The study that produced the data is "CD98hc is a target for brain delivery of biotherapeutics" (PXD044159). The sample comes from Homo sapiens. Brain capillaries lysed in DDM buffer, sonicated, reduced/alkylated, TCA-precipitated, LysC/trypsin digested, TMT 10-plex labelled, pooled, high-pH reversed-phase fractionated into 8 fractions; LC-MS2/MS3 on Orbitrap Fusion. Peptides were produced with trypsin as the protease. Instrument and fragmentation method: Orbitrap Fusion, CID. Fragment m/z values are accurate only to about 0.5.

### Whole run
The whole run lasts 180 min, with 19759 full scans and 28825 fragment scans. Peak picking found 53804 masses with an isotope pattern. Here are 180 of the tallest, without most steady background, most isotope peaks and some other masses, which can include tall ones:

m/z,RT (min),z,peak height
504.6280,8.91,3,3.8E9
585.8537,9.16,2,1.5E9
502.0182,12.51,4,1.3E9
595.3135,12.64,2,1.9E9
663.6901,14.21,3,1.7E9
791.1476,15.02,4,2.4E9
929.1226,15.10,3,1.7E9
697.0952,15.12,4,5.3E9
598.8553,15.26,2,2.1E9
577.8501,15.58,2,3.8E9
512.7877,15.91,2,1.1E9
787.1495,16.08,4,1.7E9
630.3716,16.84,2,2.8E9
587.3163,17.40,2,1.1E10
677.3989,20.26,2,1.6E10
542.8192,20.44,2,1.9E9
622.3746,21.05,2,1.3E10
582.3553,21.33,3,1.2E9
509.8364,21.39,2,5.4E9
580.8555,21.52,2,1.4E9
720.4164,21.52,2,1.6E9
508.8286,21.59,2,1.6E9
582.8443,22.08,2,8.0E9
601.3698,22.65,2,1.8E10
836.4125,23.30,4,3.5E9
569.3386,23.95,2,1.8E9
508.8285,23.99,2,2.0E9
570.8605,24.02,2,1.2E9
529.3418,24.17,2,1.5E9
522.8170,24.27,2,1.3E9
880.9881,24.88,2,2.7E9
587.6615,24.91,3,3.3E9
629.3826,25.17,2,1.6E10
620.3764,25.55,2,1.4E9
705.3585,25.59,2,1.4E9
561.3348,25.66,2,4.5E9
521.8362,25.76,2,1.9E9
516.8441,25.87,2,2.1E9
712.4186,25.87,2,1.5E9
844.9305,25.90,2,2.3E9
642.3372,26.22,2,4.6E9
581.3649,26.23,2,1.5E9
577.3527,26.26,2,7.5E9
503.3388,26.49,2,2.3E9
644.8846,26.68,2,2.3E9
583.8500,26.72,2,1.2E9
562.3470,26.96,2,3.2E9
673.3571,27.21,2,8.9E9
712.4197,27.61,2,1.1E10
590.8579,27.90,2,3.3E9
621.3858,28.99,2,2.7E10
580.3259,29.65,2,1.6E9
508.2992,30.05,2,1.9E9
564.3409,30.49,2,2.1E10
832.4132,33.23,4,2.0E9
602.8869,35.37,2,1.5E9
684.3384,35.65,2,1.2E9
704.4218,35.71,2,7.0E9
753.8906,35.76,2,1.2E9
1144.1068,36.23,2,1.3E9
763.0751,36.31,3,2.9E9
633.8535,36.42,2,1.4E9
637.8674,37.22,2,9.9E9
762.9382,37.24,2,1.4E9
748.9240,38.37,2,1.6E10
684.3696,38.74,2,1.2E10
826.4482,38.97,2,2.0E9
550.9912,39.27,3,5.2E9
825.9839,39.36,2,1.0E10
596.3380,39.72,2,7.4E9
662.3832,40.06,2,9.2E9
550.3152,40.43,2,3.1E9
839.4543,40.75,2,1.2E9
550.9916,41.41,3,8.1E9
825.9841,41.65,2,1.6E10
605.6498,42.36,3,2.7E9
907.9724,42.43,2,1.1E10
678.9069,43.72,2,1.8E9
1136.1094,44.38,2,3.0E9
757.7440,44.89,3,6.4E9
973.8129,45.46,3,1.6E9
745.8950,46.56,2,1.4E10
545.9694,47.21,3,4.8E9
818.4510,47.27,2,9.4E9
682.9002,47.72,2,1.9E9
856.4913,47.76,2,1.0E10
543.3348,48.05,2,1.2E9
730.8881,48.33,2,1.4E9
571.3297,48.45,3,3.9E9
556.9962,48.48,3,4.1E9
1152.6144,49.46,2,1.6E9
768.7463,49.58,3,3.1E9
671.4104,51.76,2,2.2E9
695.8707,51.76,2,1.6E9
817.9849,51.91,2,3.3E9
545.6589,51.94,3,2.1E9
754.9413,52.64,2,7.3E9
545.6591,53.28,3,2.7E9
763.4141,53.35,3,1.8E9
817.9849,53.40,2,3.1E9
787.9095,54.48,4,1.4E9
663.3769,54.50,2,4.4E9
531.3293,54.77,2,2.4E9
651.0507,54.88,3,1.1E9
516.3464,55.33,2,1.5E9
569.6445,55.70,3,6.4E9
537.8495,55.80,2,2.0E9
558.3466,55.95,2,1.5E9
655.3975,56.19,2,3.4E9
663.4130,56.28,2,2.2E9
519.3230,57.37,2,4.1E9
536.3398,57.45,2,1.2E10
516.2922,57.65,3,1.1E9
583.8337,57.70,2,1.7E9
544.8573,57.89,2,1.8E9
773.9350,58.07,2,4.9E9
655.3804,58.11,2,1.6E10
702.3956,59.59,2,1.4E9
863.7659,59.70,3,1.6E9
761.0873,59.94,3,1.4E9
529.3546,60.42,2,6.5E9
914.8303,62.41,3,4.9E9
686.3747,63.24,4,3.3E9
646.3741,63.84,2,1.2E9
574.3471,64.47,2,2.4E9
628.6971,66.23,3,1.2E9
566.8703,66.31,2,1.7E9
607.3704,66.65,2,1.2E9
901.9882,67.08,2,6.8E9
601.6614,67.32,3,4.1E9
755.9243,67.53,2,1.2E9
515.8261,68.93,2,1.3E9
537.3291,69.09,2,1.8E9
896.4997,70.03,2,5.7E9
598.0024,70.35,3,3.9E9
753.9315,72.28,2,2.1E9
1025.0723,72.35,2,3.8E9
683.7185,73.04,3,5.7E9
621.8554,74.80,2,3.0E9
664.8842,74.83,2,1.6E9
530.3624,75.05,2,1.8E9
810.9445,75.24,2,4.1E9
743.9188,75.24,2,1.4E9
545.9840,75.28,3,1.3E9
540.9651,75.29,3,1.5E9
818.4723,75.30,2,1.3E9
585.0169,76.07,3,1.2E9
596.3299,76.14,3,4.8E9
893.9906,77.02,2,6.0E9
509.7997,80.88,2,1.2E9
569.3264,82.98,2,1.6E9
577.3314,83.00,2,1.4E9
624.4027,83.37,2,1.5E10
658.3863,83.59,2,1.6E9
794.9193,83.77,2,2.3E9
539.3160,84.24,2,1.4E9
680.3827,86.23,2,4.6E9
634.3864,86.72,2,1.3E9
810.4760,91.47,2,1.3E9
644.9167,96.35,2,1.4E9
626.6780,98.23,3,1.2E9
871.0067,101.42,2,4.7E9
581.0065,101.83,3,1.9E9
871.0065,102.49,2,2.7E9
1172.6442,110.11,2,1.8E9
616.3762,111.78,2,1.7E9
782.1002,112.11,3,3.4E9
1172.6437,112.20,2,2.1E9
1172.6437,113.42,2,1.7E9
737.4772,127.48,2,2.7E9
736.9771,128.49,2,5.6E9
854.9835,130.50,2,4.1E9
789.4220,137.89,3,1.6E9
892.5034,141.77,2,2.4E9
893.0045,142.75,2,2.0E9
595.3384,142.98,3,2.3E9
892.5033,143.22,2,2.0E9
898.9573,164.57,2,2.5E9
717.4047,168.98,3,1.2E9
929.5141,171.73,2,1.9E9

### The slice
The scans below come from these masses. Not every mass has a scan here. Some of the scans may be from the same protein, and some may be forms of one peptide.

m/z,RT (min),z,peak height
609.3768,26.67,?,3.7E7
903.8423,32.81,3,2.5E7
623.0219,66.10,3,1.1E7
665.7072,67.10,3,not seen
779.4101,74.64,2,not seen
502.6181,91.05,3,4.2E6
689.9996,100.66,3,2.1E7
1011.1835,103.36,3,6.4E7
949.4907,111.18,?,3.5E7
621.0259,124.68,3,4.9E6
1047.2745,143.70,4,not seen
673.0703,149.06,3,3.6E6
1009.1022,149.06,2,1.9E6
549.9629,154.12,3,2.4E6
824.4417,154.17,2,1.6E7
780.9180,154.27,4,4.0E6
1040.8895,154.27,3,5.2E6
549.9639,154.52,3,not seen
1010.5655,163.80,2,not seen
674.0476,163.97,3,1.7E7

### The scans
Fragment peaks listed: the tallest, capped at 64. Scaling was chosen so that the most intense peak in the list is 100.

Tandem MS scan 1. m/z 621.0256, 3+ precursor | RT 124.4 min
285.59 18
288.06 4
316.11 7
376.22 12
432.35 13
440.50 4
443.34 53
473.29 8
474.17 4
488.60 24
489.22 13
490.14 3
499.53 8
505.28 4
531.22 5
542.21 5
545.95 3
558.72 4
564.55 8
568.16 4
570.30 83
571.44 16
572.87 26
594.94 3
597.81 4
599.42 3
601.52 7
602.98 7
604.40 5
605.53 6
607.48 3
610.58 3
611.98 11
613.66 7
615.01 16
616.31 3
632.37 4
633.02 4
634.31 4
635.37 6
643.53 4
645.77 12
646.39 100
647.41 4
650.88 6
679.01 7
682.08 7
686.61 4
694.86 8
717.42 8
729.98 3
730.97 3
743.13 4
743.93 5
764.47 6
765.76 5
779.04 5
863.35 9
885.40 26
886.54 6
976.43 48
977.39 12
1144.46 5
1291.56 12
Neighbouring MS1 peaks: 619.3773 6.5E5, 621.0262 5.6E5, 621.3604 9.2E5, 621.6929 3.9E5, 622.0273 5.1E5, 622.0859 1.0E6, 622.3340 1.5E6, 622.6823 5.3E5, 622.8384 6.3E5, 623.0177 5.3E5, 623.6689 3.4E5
Interpreted peaks: 376.22 = y(1) | 473.29 = y(2) | 570.30 = y(3) | 285.59 = y(3)++ | 717.42 = y(4) | 885.40 = y(6) | 443.34 = y(6)++ | 863.35 = b(6) | 432.35 = b(6)++ | 976.43 = b(7) | 488.60 = b(7)++ | 1144.46 = b(9) | 572.87 = b(9)++ | 1291.56 = b(10) | 646.39 = b(10)++ | 694.86 = b(11)++ | 615.01 = parent-H2O+++ | 571.44 = y(3) iso1 | 886.54 = y(6) iso1 | 977.39 = b(7) iso1
Leading candidate: [+229.1629]-EYGANVLPAFPPK[+229.1629] (confident)

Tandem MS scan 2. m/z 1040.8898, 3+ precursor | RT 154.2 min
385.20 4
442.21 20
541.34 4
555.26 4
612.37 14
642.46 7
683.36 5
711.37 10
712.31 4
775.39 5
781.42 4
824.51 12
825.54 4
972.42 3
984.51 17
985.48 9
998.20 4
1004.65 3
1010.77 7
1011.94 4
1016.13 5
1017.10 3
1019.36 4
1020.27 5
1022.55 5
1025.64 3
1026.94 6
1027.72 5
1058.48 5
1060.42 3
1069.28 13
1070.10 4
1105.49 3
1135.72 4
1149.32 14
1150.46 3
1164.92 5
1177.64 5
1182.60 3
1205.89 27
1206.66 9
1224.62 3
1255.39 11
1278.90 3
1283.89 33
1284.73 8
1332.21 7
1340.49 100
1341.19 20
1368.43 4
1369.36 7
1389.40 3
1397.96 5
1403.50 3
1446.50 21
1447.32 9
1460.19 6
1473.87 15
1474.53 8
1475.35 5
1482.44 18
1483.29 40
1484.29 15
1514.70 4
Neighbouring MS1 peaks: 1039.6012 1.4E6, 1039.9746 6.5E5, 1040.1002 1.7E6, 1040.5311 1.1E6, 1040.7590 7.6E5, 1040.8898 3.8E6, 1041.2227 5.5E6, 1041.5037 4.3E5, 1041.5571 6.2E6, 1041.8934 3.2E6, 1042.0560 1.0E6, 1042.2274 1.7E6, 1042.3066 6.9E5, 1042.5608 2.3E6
Interpreted peaks: 385.20 = y(3) | 541.34 = y(4) | 1069.28 = y(18)++ | 1149.32 = y(19)++ | 1205.89 = y(20)++ | 1255.39 = y(21)++ | 1283.89 = y(22)++ | 1340.49 = y(23)++ | 442.21 = b(2) | 555.26 = b(3) | 612.37 = b(4) | 711.37 = b(5) | 824.51 = b(6) | 984.51 = b(7) | 1182.60 = b(9) | 1473.87 = b(24)++ | 781.42 = y(6)-NH3 | 1022.55 = y(8)-NH3 | 1135.72 = y(9)-NH3 | 683.36 = a(5) | 712.31 = b(5) iso1 | 825.54 = b(6) iso1 | 985.48 = b(7) iso1
Leading candidate: [+229.1629]-PDLGVLC[+57.0215]PTGC[+57.0215]QLQEALLQQERPIR (confident)

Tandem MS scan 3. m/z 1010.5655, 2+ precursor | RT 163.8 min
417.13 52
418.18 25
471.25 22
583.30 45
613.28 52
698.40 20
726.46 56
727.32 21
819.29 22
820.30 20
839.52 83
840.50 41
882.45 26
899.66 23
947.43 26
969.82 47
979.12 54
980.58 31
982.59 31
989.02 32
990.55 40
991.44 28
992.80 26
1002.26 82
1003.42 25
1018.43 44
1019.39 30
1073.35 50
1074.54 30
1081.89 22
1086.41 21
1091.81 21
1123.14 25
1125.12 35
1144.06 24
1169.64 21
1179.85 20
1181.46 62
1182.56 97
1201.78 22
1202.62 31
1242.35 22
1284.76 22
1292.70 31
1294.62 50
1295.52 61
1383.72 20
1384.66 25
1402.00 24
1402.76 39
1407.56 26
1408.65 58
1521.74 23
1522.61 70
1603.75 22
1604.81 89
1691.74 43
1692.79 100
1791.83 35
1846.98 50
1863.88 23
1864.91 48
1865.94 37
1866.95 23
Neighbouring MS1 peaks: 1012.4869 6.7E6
Interpreted peaks: 417.13 = y(3) | 819.29 = y(7) | 947.43 = y(8) | 1018.43 = y(9) | 1181.46 = y(10) | 1294.62 = y(11) | 1407.56 = y(12) | 1521.74 = y(13) | 1691.74 = y(15) | 613.28 = b(4) | 726.46 = b(5) | 839.52 = b(6) | 1201.78 = b(9) | 1603.75 = b(13) | 1284.76 = b(10)-H2O | 1383.72 = b(11)-H2O | 1384.66 = b(11)-NH3 | 471.25 = a(3) | 698.40 = a(5) | 727.32 = b(5) iso1 | 840.50 = b(6) iso1 | 1019.39 = y(9) iso1
Leading candidate: [+229.1629]-VGLNLLYAQTVSDIER (confident)

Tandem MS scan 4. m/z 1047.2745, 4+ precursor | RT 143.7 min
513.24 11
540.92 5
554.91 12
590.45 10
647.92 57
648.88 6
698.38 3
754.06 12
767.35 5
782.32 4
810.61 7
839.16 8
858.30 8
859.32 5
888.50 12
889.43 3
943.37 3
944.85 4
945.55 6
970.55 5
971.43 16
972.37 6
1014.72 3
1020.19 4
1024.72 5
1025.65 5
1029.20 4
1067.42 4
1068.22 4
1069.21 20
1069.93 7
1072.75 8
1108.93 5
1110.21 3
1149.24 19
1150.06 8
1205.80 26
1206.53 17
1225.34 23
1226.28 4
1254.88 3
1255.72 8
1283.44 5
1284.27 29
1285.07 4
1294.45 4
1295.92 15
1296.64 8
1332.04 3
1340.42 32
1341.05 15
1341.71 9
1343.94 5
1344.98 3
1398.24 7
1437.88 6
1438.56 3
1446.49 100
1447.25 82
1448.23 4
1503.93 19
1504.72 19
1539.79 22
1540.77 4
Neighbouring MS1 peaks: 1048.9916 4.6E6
Interpreted peaks: 970.55 = y(16)++ | 1255.72 = y(21)++ | 1284.27 = y(22)++ | 1340.42 = y(23)++ | 1398.24 = y(24)++ | 1446.49 = y(25)++ | 1539.79 = y(27)++ | 1072.75 = y(28)+++ | 1225.34 = y(33)+++ | 513.24 = b(3) | 698.38 = b(6) | 858.30 = b(7) | 971.43 = b(8) | 554.91 = b(9)++ | 590.45 = b(10)++ | 647.92 = b(11)++ | 754.06 = b(13)++ | 810.61 = b(14)++ | 1296.64 = b(23)++ | 782.32 = y(6)-NH3 | 1206.53 = y(20)++ or y(10)-H2O | 859.32 = b(7) iso1 | 972.37 = b(8) iso1
Leading candidate: [+229.1629]-APDAGGC[+57.0215]LHADPDLGVLC[+57.0215]PTGC[+57.0215]QLQEALLQQ[+0.9840]ERPIR (unlikely); [+229.1629]-APDAGGC[+57.0215]LHADPDLGVLC[+57.0215]PTGC[+57.0215]QLQEALLQ[+0.9840]QERPIR (unlikely); [+229.1629]-APDAGGC[+57.0215]LHADPDLGVLC[+57.0215]PTGC[+57.0215]QLQ[+0.9840]EALLQQERPIR (unlikely); [+229.1629]-APDAGGC[+57.0215]LHADPDLGVLC[+57.0215]PTGC[+57.0215]QLQEALLQQERPIR picked at isotope +1 (unlikely)

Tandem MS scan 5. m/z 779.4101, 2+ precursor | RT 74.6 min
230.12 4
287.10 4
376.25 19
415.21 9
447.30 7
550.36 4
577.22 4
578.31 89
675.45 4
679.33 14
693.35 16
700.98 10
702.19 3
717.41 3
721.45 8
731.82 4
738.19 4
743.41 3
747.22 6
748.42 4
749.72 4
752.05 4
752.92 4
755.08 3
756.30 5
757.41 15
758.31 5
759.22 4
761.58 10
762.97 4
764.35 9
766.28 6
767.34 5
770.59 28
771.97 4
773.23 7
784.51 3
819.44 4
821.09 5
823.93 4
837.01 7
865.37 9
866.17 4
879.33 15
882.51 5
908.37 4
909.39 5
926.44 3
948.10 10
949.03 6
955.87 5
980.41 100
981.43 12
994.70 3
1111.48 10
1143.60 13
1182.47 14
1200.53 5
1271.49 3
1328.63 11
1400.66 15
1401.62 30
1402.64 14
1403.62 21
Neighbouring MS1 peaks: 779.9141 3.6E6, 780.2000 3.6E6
Interpreted peaks: 376.25 = y(1) | 447.30 = y(2) | 693.35 = y(4) | 879.33 = y(5) | 1143.60 = y(7) | 287.10 = b(1) | 415.21 = b(2) | 679.33 = b(4) | 865.37 = b(5) | 1111.48 = b(7) | 1182.47 = b(8) | 675.45 = y(4)-H2O | 550.36 = a(3) | 578.31 = y(3) or b(3) | 980.41 = y(6) or b(6) | 770.59 = parent-H2O++
Leading candidate: [+229.1629]-GQYTWDMAK[+229.1629] (confident)

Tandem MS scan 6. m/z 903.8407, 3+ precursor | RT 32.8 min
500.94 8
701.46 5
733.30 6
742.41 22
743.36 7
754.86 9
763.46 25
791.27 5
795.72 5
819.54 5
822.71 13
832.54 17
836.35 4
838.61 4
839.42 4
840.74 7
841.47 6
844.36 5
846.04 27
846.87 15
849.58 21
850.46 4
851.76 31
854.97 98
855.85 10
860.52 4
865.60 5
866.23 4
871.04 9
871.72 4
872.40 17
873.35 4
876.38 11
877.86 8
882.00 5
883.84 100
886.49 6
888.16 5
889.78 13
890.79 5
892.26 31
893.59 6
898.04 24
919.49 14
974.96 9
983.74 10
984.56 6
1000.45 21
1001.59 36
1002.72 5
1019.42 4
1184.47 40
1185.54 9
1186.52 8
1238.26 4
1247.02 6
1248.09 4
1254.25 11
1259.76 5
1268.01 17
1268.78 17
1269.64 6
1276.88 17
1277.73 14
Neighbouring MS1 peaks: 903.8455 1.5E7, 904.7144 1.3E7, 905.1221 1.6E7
Interpreted peaks: 1000.45 = y(10) | 1184.47 = y(12) | 819.54 = y(16)++ | 854.97 = y(17)++ | 919.49 = y(18)++ | 872.40 = b(3) | 1001.59 = b(4) | 763.46 = b(9)++ | 1268.01 = b(20)++ | 974.96 = y(19)-H2O++ | 846.04 = y(17)-H2O++ or b(20)+++ | 898.04 = parent-H2O+++ | 873.35 = b(3) iso1 | 1002.72 = b(4) iso1 | 1185.54 = y(12) iso1
Leading candidate: [+229.1629]-K[+229.1629]REEAPSLRP[+15.9949]APPPISGGGYR (unlikely); [+229.1629]-K[+229.1629]REEAPSLRPAPPP[+15.9949]ISGGGYR (unlikely)

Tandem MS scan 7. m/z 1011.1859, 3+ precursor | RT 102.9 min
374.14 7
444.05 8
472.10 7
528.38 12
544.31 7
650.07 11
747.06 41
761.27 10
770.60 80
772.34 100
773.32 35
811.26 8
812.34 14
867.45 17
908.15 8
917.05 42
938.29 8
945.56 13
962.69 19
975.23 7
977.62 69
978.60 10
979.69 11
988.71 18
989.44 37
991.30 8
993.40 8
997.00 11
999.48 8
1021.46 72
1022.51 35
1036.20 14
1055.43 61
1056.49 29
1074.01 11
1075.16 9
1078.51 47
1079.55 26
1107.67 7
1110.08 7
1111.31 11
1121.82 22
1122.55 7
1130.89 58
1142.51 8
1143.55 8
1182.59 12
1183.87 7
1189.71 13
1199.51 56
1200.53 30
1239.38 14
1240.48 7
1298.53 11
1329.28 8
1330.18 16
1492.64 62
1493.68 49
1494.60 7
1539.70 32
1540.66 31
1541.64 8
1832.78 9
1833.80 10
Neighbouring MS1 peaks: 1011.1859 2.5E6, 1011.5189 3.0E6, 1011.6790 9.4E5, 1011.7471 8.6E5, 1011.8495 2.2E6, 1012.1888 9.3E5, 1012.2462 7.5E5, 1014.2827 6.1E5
Interpreted peaks: 772.34 = y(7) | 1055.43 = y(10) | 528.38 = y(10)++ | 1142.51 = y(11) | 1199.51 = y(12) | 1298.53 = y(13) | 650.07 = y(13)++ | 1539.70 = y(16) | 770.60 = y(16)++ | 977.62 = y(20)++ | 1111.31 = y(23)++ | 374.14 = b(2) | 544.31 = b(4) | 811.26 = b(7) | 1021.46 = b(9) | 1078.51 = b(10) | 1492.64 = b(14) | 1832.78 = b(18) | 917.05 = b(18)++ | 945.56 = b(19)++ | 989.44 = b(20)++ | 1074.01 = b(22)++ | 1130.89 = b(23)++ | 472.10 = y(4)-NH3 | 1182.59 = y(12)-NH3 | 761.27 = y(16)-H2O++ | 997.00 = y(21)-H2O++ | 908.15 = b(18)-H2O++ | 993.40 = a(9) | 867.45 = b(17)++ or y(8)-H2O | 773.32 = y(7) iso1 | 1022.51 = b(9) iso1 | 1056.49 = y(10) iso1 | 1079.55 = b(10) iso1 | 1200.53 = y(12) iso1 | 1493.68 = b(14) iso1 | 1540.66 = y(16) iso1 | 1833.80 = b(18) iso1
Leading candidate: [+229.1629]-GSP[+15.9949]GPP[+15.9949]GPIGPP[+15.9949]GFP[+15.9949]GAVGSP[+15.9949]GLP[+15.9949]GLQGER (unlikely)

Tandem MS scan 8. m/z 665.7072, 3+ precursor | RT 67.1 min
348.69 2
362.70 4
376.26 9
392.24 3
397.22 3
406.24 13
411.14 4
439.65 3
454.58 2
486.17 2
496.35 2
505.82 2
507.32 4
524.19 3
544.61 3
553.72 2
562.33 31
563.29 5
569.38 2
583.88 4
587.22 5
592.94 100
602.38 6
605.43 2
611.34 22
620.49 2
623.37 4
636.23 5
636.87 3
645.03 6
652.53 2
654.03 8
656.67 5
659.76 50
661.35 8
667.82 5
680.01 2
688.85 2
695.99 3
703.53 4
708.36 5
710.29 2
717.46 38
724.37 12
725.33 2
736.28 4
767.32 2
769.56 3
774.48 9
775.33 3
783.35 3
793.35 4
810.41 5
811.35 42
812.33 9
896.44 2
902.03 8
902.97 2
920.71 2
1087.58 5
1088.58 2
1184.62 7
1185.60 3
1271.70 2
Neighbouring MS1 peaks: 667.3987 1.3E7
Interpreted peaks: 376.26 = y(1) | 562.33 = y(2) | 661.35 = y(3) | 774.48 = y(4) | 1087.58 = y(7) | 1184.62 = y(8) | 592.94 = y(8)++ | 1271.70 = y(9) | 636.23 = y(9)++ | 587.22 = b(5) | 724.37 = b(6) | 362.70 = b(6)++ | 811.35 = b(7) | 406.24 = b(7)++ | 611.34 = b(11)++ | 667.82 = b(12)++ | 717.46 = b(13)++ | 793.35 = b(7)-H2O | 708.36 = b(13)-H2O++ | 659.76 = parent-H2O+++ | 563.29 = y(2) iso1 | 725.33 = b(6) iso1 | 775.33 = y(4) iso1 | 812.33 = b(7) iso1 | 1185.60 = y(8) iso1
Leading candidate: [+229.1629]-GAGATHSPPTDLVWK[+229.1629] (confident)

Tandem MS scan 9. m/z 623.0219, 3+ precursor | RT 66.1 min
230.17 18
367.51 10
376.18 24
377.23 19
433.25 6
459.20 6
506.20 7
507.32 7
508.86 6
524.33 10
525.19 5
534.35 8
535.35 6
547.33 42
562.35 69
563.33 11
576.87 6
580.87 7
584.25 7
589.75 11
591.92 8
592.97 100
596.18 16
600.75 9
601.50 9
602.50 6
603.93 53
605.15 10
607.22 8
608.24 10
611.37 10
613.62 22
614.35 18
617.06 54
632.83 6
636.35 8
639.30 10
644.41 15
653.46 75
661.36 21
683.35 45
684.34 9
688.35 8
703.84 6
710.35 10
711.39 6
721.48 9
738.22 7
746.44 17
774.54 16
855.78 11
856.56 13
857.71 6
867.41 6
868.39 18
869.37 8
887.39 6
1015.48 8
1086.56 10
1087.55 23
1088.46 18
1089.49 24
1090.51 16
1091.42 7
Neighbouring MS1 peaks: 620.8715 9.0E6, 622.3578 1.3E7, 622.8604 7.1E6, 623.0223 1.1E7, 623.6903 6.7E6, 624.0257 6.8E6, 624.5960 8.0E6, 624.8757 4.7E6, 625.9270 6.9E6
Against scan 8, this peptide measures about 128.06 Da lighter. Shared peaks include scan 8's y(1), y(2), y(3), y(4), y(7), y(8)++ and y(9)++. Shifted by that mass, divided by the ion's charge: scan 8's b(5) to 459.20 (b(3) here), b(6) to 596.18 (b(4) here), b(7) to 683.35 (b(5) here), b(11)++ to 547.33 (b(9)++ here), b(12)++ to 603.93 (b(10)++ here).
Interpreted peaks: 376.18 = y(1) | 562.35 = y(2) | 661.36 = y(3) | 774.54 = y(4) | 1087.55 = y(7) | 592.97 = y(8)++ | 636.35 = y(9)++ | 459.20 = b(3) | 596.18 = b(4) | 683.35 = b(5) | 547.33 = b(9)++ | 603.93 = b(10)++ | 653.46 = b(11)++ | 644.41 = b(11)-H2O++ or y(3)-NH3 | 746.44 = b(12)++ or y(11)-H2O++ | 617.06 = parent-H2O+++ | 563.33 = y(2) iso1 | 684.34 = b(5) iso1 | 1088.46 = y(7) iso1
Leading candidate: [+229.1629]-GATHSPPTDLVWK[+229.1629] (confident)

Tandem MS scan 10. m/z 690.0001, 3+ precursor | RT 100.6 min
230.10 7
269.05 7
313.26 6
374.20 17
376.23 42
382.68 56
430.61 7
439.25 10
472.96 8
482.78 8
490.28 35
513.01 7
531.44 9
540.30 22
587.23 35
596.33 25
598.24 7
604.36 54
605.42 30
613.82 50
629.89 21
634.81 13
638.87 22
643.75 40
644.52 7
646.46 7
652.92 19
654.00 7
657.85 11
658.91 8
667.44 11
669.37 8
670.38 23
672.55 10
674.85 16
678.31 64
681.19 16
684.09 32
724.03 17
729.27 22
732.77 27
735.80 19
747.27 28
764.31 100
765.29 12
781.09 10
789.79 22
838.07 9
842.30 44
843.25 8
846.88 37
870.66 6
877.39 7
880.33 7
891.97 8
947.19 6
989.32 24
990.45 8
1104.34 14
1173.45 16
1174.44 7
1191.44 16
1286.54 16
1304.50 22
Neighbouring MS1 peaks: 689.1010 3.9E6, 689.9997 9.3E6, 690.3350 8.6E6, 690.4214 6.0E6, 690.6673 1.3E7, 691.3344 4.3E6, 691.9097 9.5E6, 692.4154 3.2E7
Interpreted peaks: 376.23 = y(1) | 490.28 = y(2) | 604.36 = y(3) | 764.31 = y(4) | 382.68 = y(4)++ | 877.39 = y(5) | 439.25 = y(5)++ | 482.78 = y(6)++ | 540.30 = y(7)++ | 613.82 = y(8)++ | 670.38 = y(9)++ | 735.80 = y(10)++ | 646.46 = y(14)+++ | 269.05 = b(2) | 598.24 = b(5) | 729.27 = b(6) | 842.30 = b(7) | 989.32 = b(8) | 1104.34 = b(9) | 1191.44 = b(10) | 596.33 = b(10)++ | 1304.50 = b(11) | 652.92 = b(11)++ | 732.77 = b(12)++ | 789.79 = b(13)++ | 846.88 = b(14)++ | 747.27 = y(4)-NH3 | 531.44 = y(7)-H2O++ | 1173.45 = b(10)-H2O | 1286.54 = b(11)-H2O | 643.75 = b(11)-H2O++ | 724.03 = b(12)-H2O++ | 587.23 = b(10)-H2O++ or y(3)-NH3 | 684.09 = parent-H2O+++ | 765.29 = y(4) iso1 | 843.25 = b(7) iso1 | 990.45 = b(8) iso1 | 1174.44 = b(10)-H2O iso1
Leading candidate: MHESLMLFDSIC[+57.0215]NNK[+229.1629] (confident)

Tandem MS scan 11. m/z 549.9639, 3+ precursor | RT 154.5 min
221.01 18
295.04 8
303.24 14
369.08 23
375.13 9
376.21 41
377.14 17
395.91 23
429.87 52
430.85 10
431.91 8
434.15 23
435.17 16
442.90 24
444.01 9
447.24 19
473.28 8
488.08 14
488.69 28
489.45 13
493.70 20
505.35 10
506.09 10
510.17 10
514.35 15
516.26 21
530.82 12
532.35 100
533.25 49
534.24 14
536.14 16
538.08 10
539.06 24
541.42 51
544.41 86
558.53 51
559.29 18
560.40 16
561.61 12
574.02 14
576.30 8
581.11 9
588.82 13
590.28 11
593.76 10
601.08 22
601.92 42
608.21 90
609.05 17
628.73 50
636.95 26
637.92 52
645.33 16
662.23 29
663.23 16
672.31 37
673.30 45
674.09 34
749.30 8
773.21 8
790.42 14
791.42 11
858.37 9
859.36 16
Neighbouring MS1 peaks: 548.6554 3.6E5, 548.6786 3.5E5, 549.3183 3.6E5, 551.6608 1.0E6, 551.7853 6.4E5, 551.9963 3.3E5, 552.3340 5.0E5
Interpreted peaks: 303.24 = y(2) | 434.15 = y(3) | 533.25 = y(4) | 662.23 = y(5) | 395.91 = y(6)++ | 488.69 = y(7)++ | 672.31 = b(4) | 858.37 = b(5) | 429.87 = b(5)++ | 493.70 = b(6)++ | 558.53 = b(7)++ | 608.21 = b(8)++ | 673.30 = b(9)++ | 534.24 = y(4) iso1 | 663.23 = y(5) iso1
Leading candidate: [+229.1629]-VTEIWQEVMQR (confident)

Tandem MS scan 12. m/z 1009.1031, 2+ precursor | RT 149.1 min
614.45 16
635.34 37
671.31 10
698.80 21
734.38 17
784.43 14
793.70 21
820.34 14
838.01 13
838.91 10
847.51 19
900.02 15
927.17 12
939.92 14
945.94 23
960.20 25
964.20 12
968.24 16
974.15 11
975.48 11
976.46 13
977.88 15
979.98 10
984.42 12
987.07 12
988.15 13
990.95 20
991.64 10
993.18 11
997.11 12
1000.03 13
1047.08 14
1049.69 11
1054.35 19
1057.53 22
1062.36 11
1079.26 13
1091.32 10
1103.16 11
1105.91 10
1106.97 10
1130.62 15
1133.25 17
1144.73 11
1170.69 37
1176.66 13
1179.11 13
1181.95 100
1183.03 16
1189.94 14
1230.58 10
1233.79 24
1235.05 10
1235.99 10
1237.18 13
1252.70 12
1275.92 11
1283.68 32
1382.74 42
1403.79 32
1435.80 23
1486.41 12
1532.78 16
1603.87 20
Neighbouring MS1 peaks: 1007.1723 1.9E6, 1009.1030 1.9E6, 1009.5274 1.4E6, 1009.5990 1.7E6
Interpreted peaks: 635.34 = y(4) | 734.38 = y(5) | 847.51 = y(6) | 1176.66 = y(9) | 1233.79 = y(10) | 1403.79 = y(12) | 1532.78 = y(13) | 1603.87 = y(14) | 614.45 = b(4) | 671.31 = b(5) | 784.43 = b(6) | 1057.53 = b(9) | 1170.69 = b(10) | 1283.68 = b(11) | 1382.74 = b(12) | 1000.03 = parent-H2O++
Leading candidate: [+229.1629]-AIAEGLGSELLVGTTK[+229.1629] (confident)

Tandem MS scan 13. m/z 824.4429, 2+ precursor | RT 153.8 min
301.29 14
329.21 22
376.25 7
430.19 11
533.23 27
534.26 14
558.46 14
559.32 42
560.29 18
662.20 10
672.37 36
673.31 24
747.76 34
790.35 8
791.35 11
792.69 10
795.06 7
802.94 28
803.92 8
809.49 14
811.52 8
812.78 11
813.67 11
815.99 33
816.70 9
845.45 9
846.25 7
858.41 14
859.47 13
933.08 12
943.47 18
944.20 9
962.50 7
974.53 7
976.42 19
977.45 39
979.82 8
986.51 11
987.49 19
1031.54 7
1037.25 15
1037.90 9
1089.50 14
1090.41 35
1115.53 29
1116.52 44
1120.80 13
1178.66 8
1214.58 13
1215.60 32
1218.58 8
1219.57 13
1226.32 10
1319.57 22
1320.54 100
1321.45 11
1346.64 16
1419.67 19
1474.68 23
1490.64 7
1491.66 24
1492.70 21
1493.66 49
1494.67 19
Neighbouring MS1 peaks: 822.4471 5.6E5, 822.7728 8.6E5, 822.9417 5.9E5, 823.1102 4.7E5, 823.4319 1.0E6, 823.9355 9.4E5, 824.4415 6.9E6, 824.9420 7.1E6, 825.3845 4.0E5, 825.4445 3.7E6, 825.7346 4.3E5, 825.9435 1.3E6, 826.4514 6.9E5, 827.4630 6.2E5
Same neutral mass as scan 11, in a different charge state. Shared peaks include scan 11's b(4), b(5), y(4) and y(5).
Interpreted peaks: 533.23 = y(4) | 662.20 = y(5) | 790.35 = y(6) | 976.42 = y(7) | 1089.50 = y(8) | 1218.58 = y(9) | 1319.57 = y(10) | 329.21 = b(1) | 430.19 = b(2) | 559.32 = b(3) | 672.37 = b(4) | 858.41 = b(5) | 986.51 = b(6) | 1115.53 = b(7) | 1214.58 = b(8) | 301.29 = a(1) | 560.29 = b(3) iso1
Leading candidate: [+229.1629]-VTEIWQEVMQR (confident)

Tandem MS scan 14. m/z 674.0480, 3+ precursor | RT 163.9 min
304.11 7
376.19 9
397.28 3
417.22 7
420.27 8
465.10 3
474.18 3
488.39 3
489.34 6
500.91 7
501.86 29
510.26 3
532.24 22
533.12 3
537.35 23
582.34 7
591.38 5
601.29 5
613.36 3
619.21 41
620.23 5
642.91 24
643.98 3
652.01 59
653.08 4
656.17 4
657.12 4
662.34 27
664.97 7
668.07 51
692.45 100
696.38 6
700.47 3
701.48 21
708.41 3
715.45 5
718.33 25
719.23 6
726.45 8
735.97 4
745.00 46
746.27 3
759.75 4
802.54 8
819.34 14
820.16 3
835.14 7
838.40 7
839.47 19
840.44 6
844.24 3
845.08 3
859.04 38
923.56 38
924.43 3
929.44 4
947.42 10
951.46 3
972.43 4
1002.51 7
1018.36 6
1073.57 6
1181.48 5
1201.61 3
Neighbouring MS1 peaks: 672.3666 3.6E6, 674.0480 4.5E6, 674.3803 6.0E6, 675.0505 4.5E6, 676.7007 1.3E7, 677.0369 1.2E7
The same neutral mass as scan 3, in a different charge state and at about the same time. The peaks in common include scan 3's b(4), b(5), b(6), b(9), y(3), y(7), y(8) and y(10).
Interpreted peaks: 304.11 = y(2) | 417.22 = y(3) | 532.24 = y(4) | 619.21 = y(5) | 718.33 = y(6) | 819.34 = y(7) | 947.42 = y(8) | 474.18 = y(8)++ | 1181.48 = y(10) | 591.38 = y(10)++ | 613.36 = b(4) | 726.45 = b(5) | 839.47 = b(6) | 420.27 = b(6)++ | 1002.51 = b(7) | 501.86 = b(7)++ | 1073.57 = b(8) | 537.35 = b(8)++ | 1201.61 = b(9) | 652.01 = b(10)++ | 701.48 = b(11)++ | 745.00 = b(12)++ | 802.54 = b(13)++ | 859.04 = b(14)++ | 923.56 = b(15)++ | 929.44 = y(8)-H2O | 708.41 = b(5)-H2O | 642.91 = b(10)-H2O++ | 692.45 = b(11)-H2O++ | 668.07 = parent-H2O+++ | 533.12 = y(4) iso1 | 620.23 = y(5) iso1 | 719.23 = y(6) iso1 | 820.16 = y(7) iso1 | 840.44 = b(6) iso1
Leading candidate: [+229.1629]-VGLNLLYAQTVSDIER (confident)

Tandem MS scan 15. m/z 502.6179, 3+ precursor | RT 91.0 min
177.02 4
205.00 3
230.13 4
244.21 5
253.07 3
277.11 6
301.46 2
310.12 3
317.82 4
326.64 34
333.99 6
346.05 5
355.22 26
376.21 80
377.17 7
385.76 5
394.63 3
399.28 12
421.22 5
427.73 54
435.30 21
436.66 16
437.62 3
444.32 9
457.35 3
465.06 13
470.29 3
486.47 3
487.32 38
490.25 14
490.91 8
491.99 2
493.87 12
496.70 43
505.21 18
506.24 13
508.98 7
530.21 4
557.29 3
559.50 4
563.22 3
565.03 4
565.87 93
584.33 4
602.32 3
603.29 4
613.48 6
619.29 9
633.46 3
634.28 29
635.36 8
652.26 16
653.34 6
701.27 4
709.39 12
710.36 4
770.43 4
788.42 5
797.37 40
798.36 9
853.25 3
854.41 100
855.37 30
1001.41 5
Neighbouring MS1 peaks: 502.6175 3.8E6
Interpreted peaks: 376.21 = y(1) | 505.21 = y(2) | 253.07 = y(2)++ | 652.26 = y(3) | 326.64 = y(3)++ | 709.39 = y(4) | 355.22 = y(4)++ | 436.66 = y(5)++ | 563.22 = b(3) | 634.28 = b(4) | 797.37 = b(5) | 399.28 = b(5)++ | 854.41 = b(6) | 427.73 = b(6)++ | 1001.41 = b(7) | 565.87 = b(8)++ | 496.70 = parent-H2O+++ | 377.17 = y(1) iso1 | 653.34 = y(3) iso1 | 710.36 = y(4) iso1 | 798.36 = b(5) iso1 | 855.37 = b(6) iso1
Leading candidate: [+229.1629]-GIYAYGFEK[+229.1629] (probable); [+229.1629]-LFYFSNEK[+229.1629] (unlikely)

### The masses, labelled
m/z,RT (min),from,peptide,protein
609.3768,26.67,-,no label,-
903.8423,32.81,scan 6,[+229.1629]-K[+229.1629]REEAPSLRP[+15.9949]APPPISGGGYR (only a guess),"FGB, if the peptide is right"
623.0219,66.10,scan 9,[+229.1629]-GATHSPPTDLVWK[+229.1629],LMNA
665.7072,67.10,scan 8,[+229.1629]-GAGATHSPPTDLVWK[+229.1629],LMNA
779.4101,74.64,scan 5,[+229.1629]-GQYTWDMAK[+229.1629],FGB
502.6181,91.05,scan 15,[+229.1629]-GIYAYGFEK[+229.1629],EIF4A1 (or a close relative)
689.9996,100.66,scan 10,MHESLMLFDSIC[+57.0215]NNK[+229.1629],GNAO1
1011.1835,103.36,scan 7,[+229.1629]-GSP[+15.9949]GPP[+15.9949]GPIGPP[+15.9949]GFP[+15.9949]GAVGSP[+15.9949]GLP[+15.9949]GLQGER (only a guess),"COL16A1, if the peptide is right"
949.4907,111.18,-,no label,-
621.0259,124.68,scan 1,[+229.1629]-EYGANVLPAFPPK[+229.1629],SNX17
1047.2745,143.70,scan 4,[+229.1629]-APDAGGC[+57.0215]LHADPDLGVLC[+57.0215]PTGC[+57.0215]QLQEALLQQ[+0.9840]ERPIR (modification uncertain),FGB
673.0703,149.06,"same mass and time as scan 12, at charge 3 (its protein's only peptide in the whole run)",[+229.1629]-AIAEGLGSELLVGTTK[+229.1629],EML3 (rests on one peptide)
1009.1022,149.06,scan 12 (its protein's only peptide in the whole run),[+229.1629]-AIAEGLGSELLVGTTK[+229.1629],EML3 (rests on one peptide)
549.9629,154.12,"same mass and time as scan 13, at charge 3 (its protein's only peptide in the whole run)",[+229.1629]-VTEIWQEVMQR,SOD3 (rests on one peptide)
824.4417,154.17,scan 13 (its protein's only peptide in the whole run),[+229.1629]-VTEIWQEVMQR,SOD3 (rests on one peptide)
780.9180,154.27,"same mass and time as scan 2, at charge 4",[+229.1629]-PDLGVLC[+57.0215]PTGC[+57.0215]QLQEALLQQERPIR,FGB
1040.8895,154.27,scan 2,[+229.1629]-PDLGVLC[+57.0215]PTGC[+57.0215]QLQEALLQQERPIR,FGB
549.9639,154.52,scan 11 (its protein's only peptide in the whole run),[+229.1629]-VTEIWQEVMQR,SOD3 (rests on one peptide)
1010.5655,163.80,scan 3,[+229.1629]-VGLNLLYAQTVSDIER,SNX17
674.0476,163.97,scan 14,[+229.1629]-VGLNLLYAQTVSDIER,SNX17

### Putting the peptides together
- Scans 1, 3 and 14: 2 peptides of Sorting nexin-17 (SNX17, Q15036). These scans cover residues 50-62 and 219-234 of its 470 residues.
- Scans 2, 4 and 5: 3 peptides of Fibrinogen beta chain (FGB, P02675). These scans cover residues 89-124 and 450-458 of its 491 residues. Scan 6 may belong here too.
- Scans 8 and 9: 2 peptides of Prelamin-A/C (LMNA, P02545). These scans cover residues 501-515 of its 664 residues.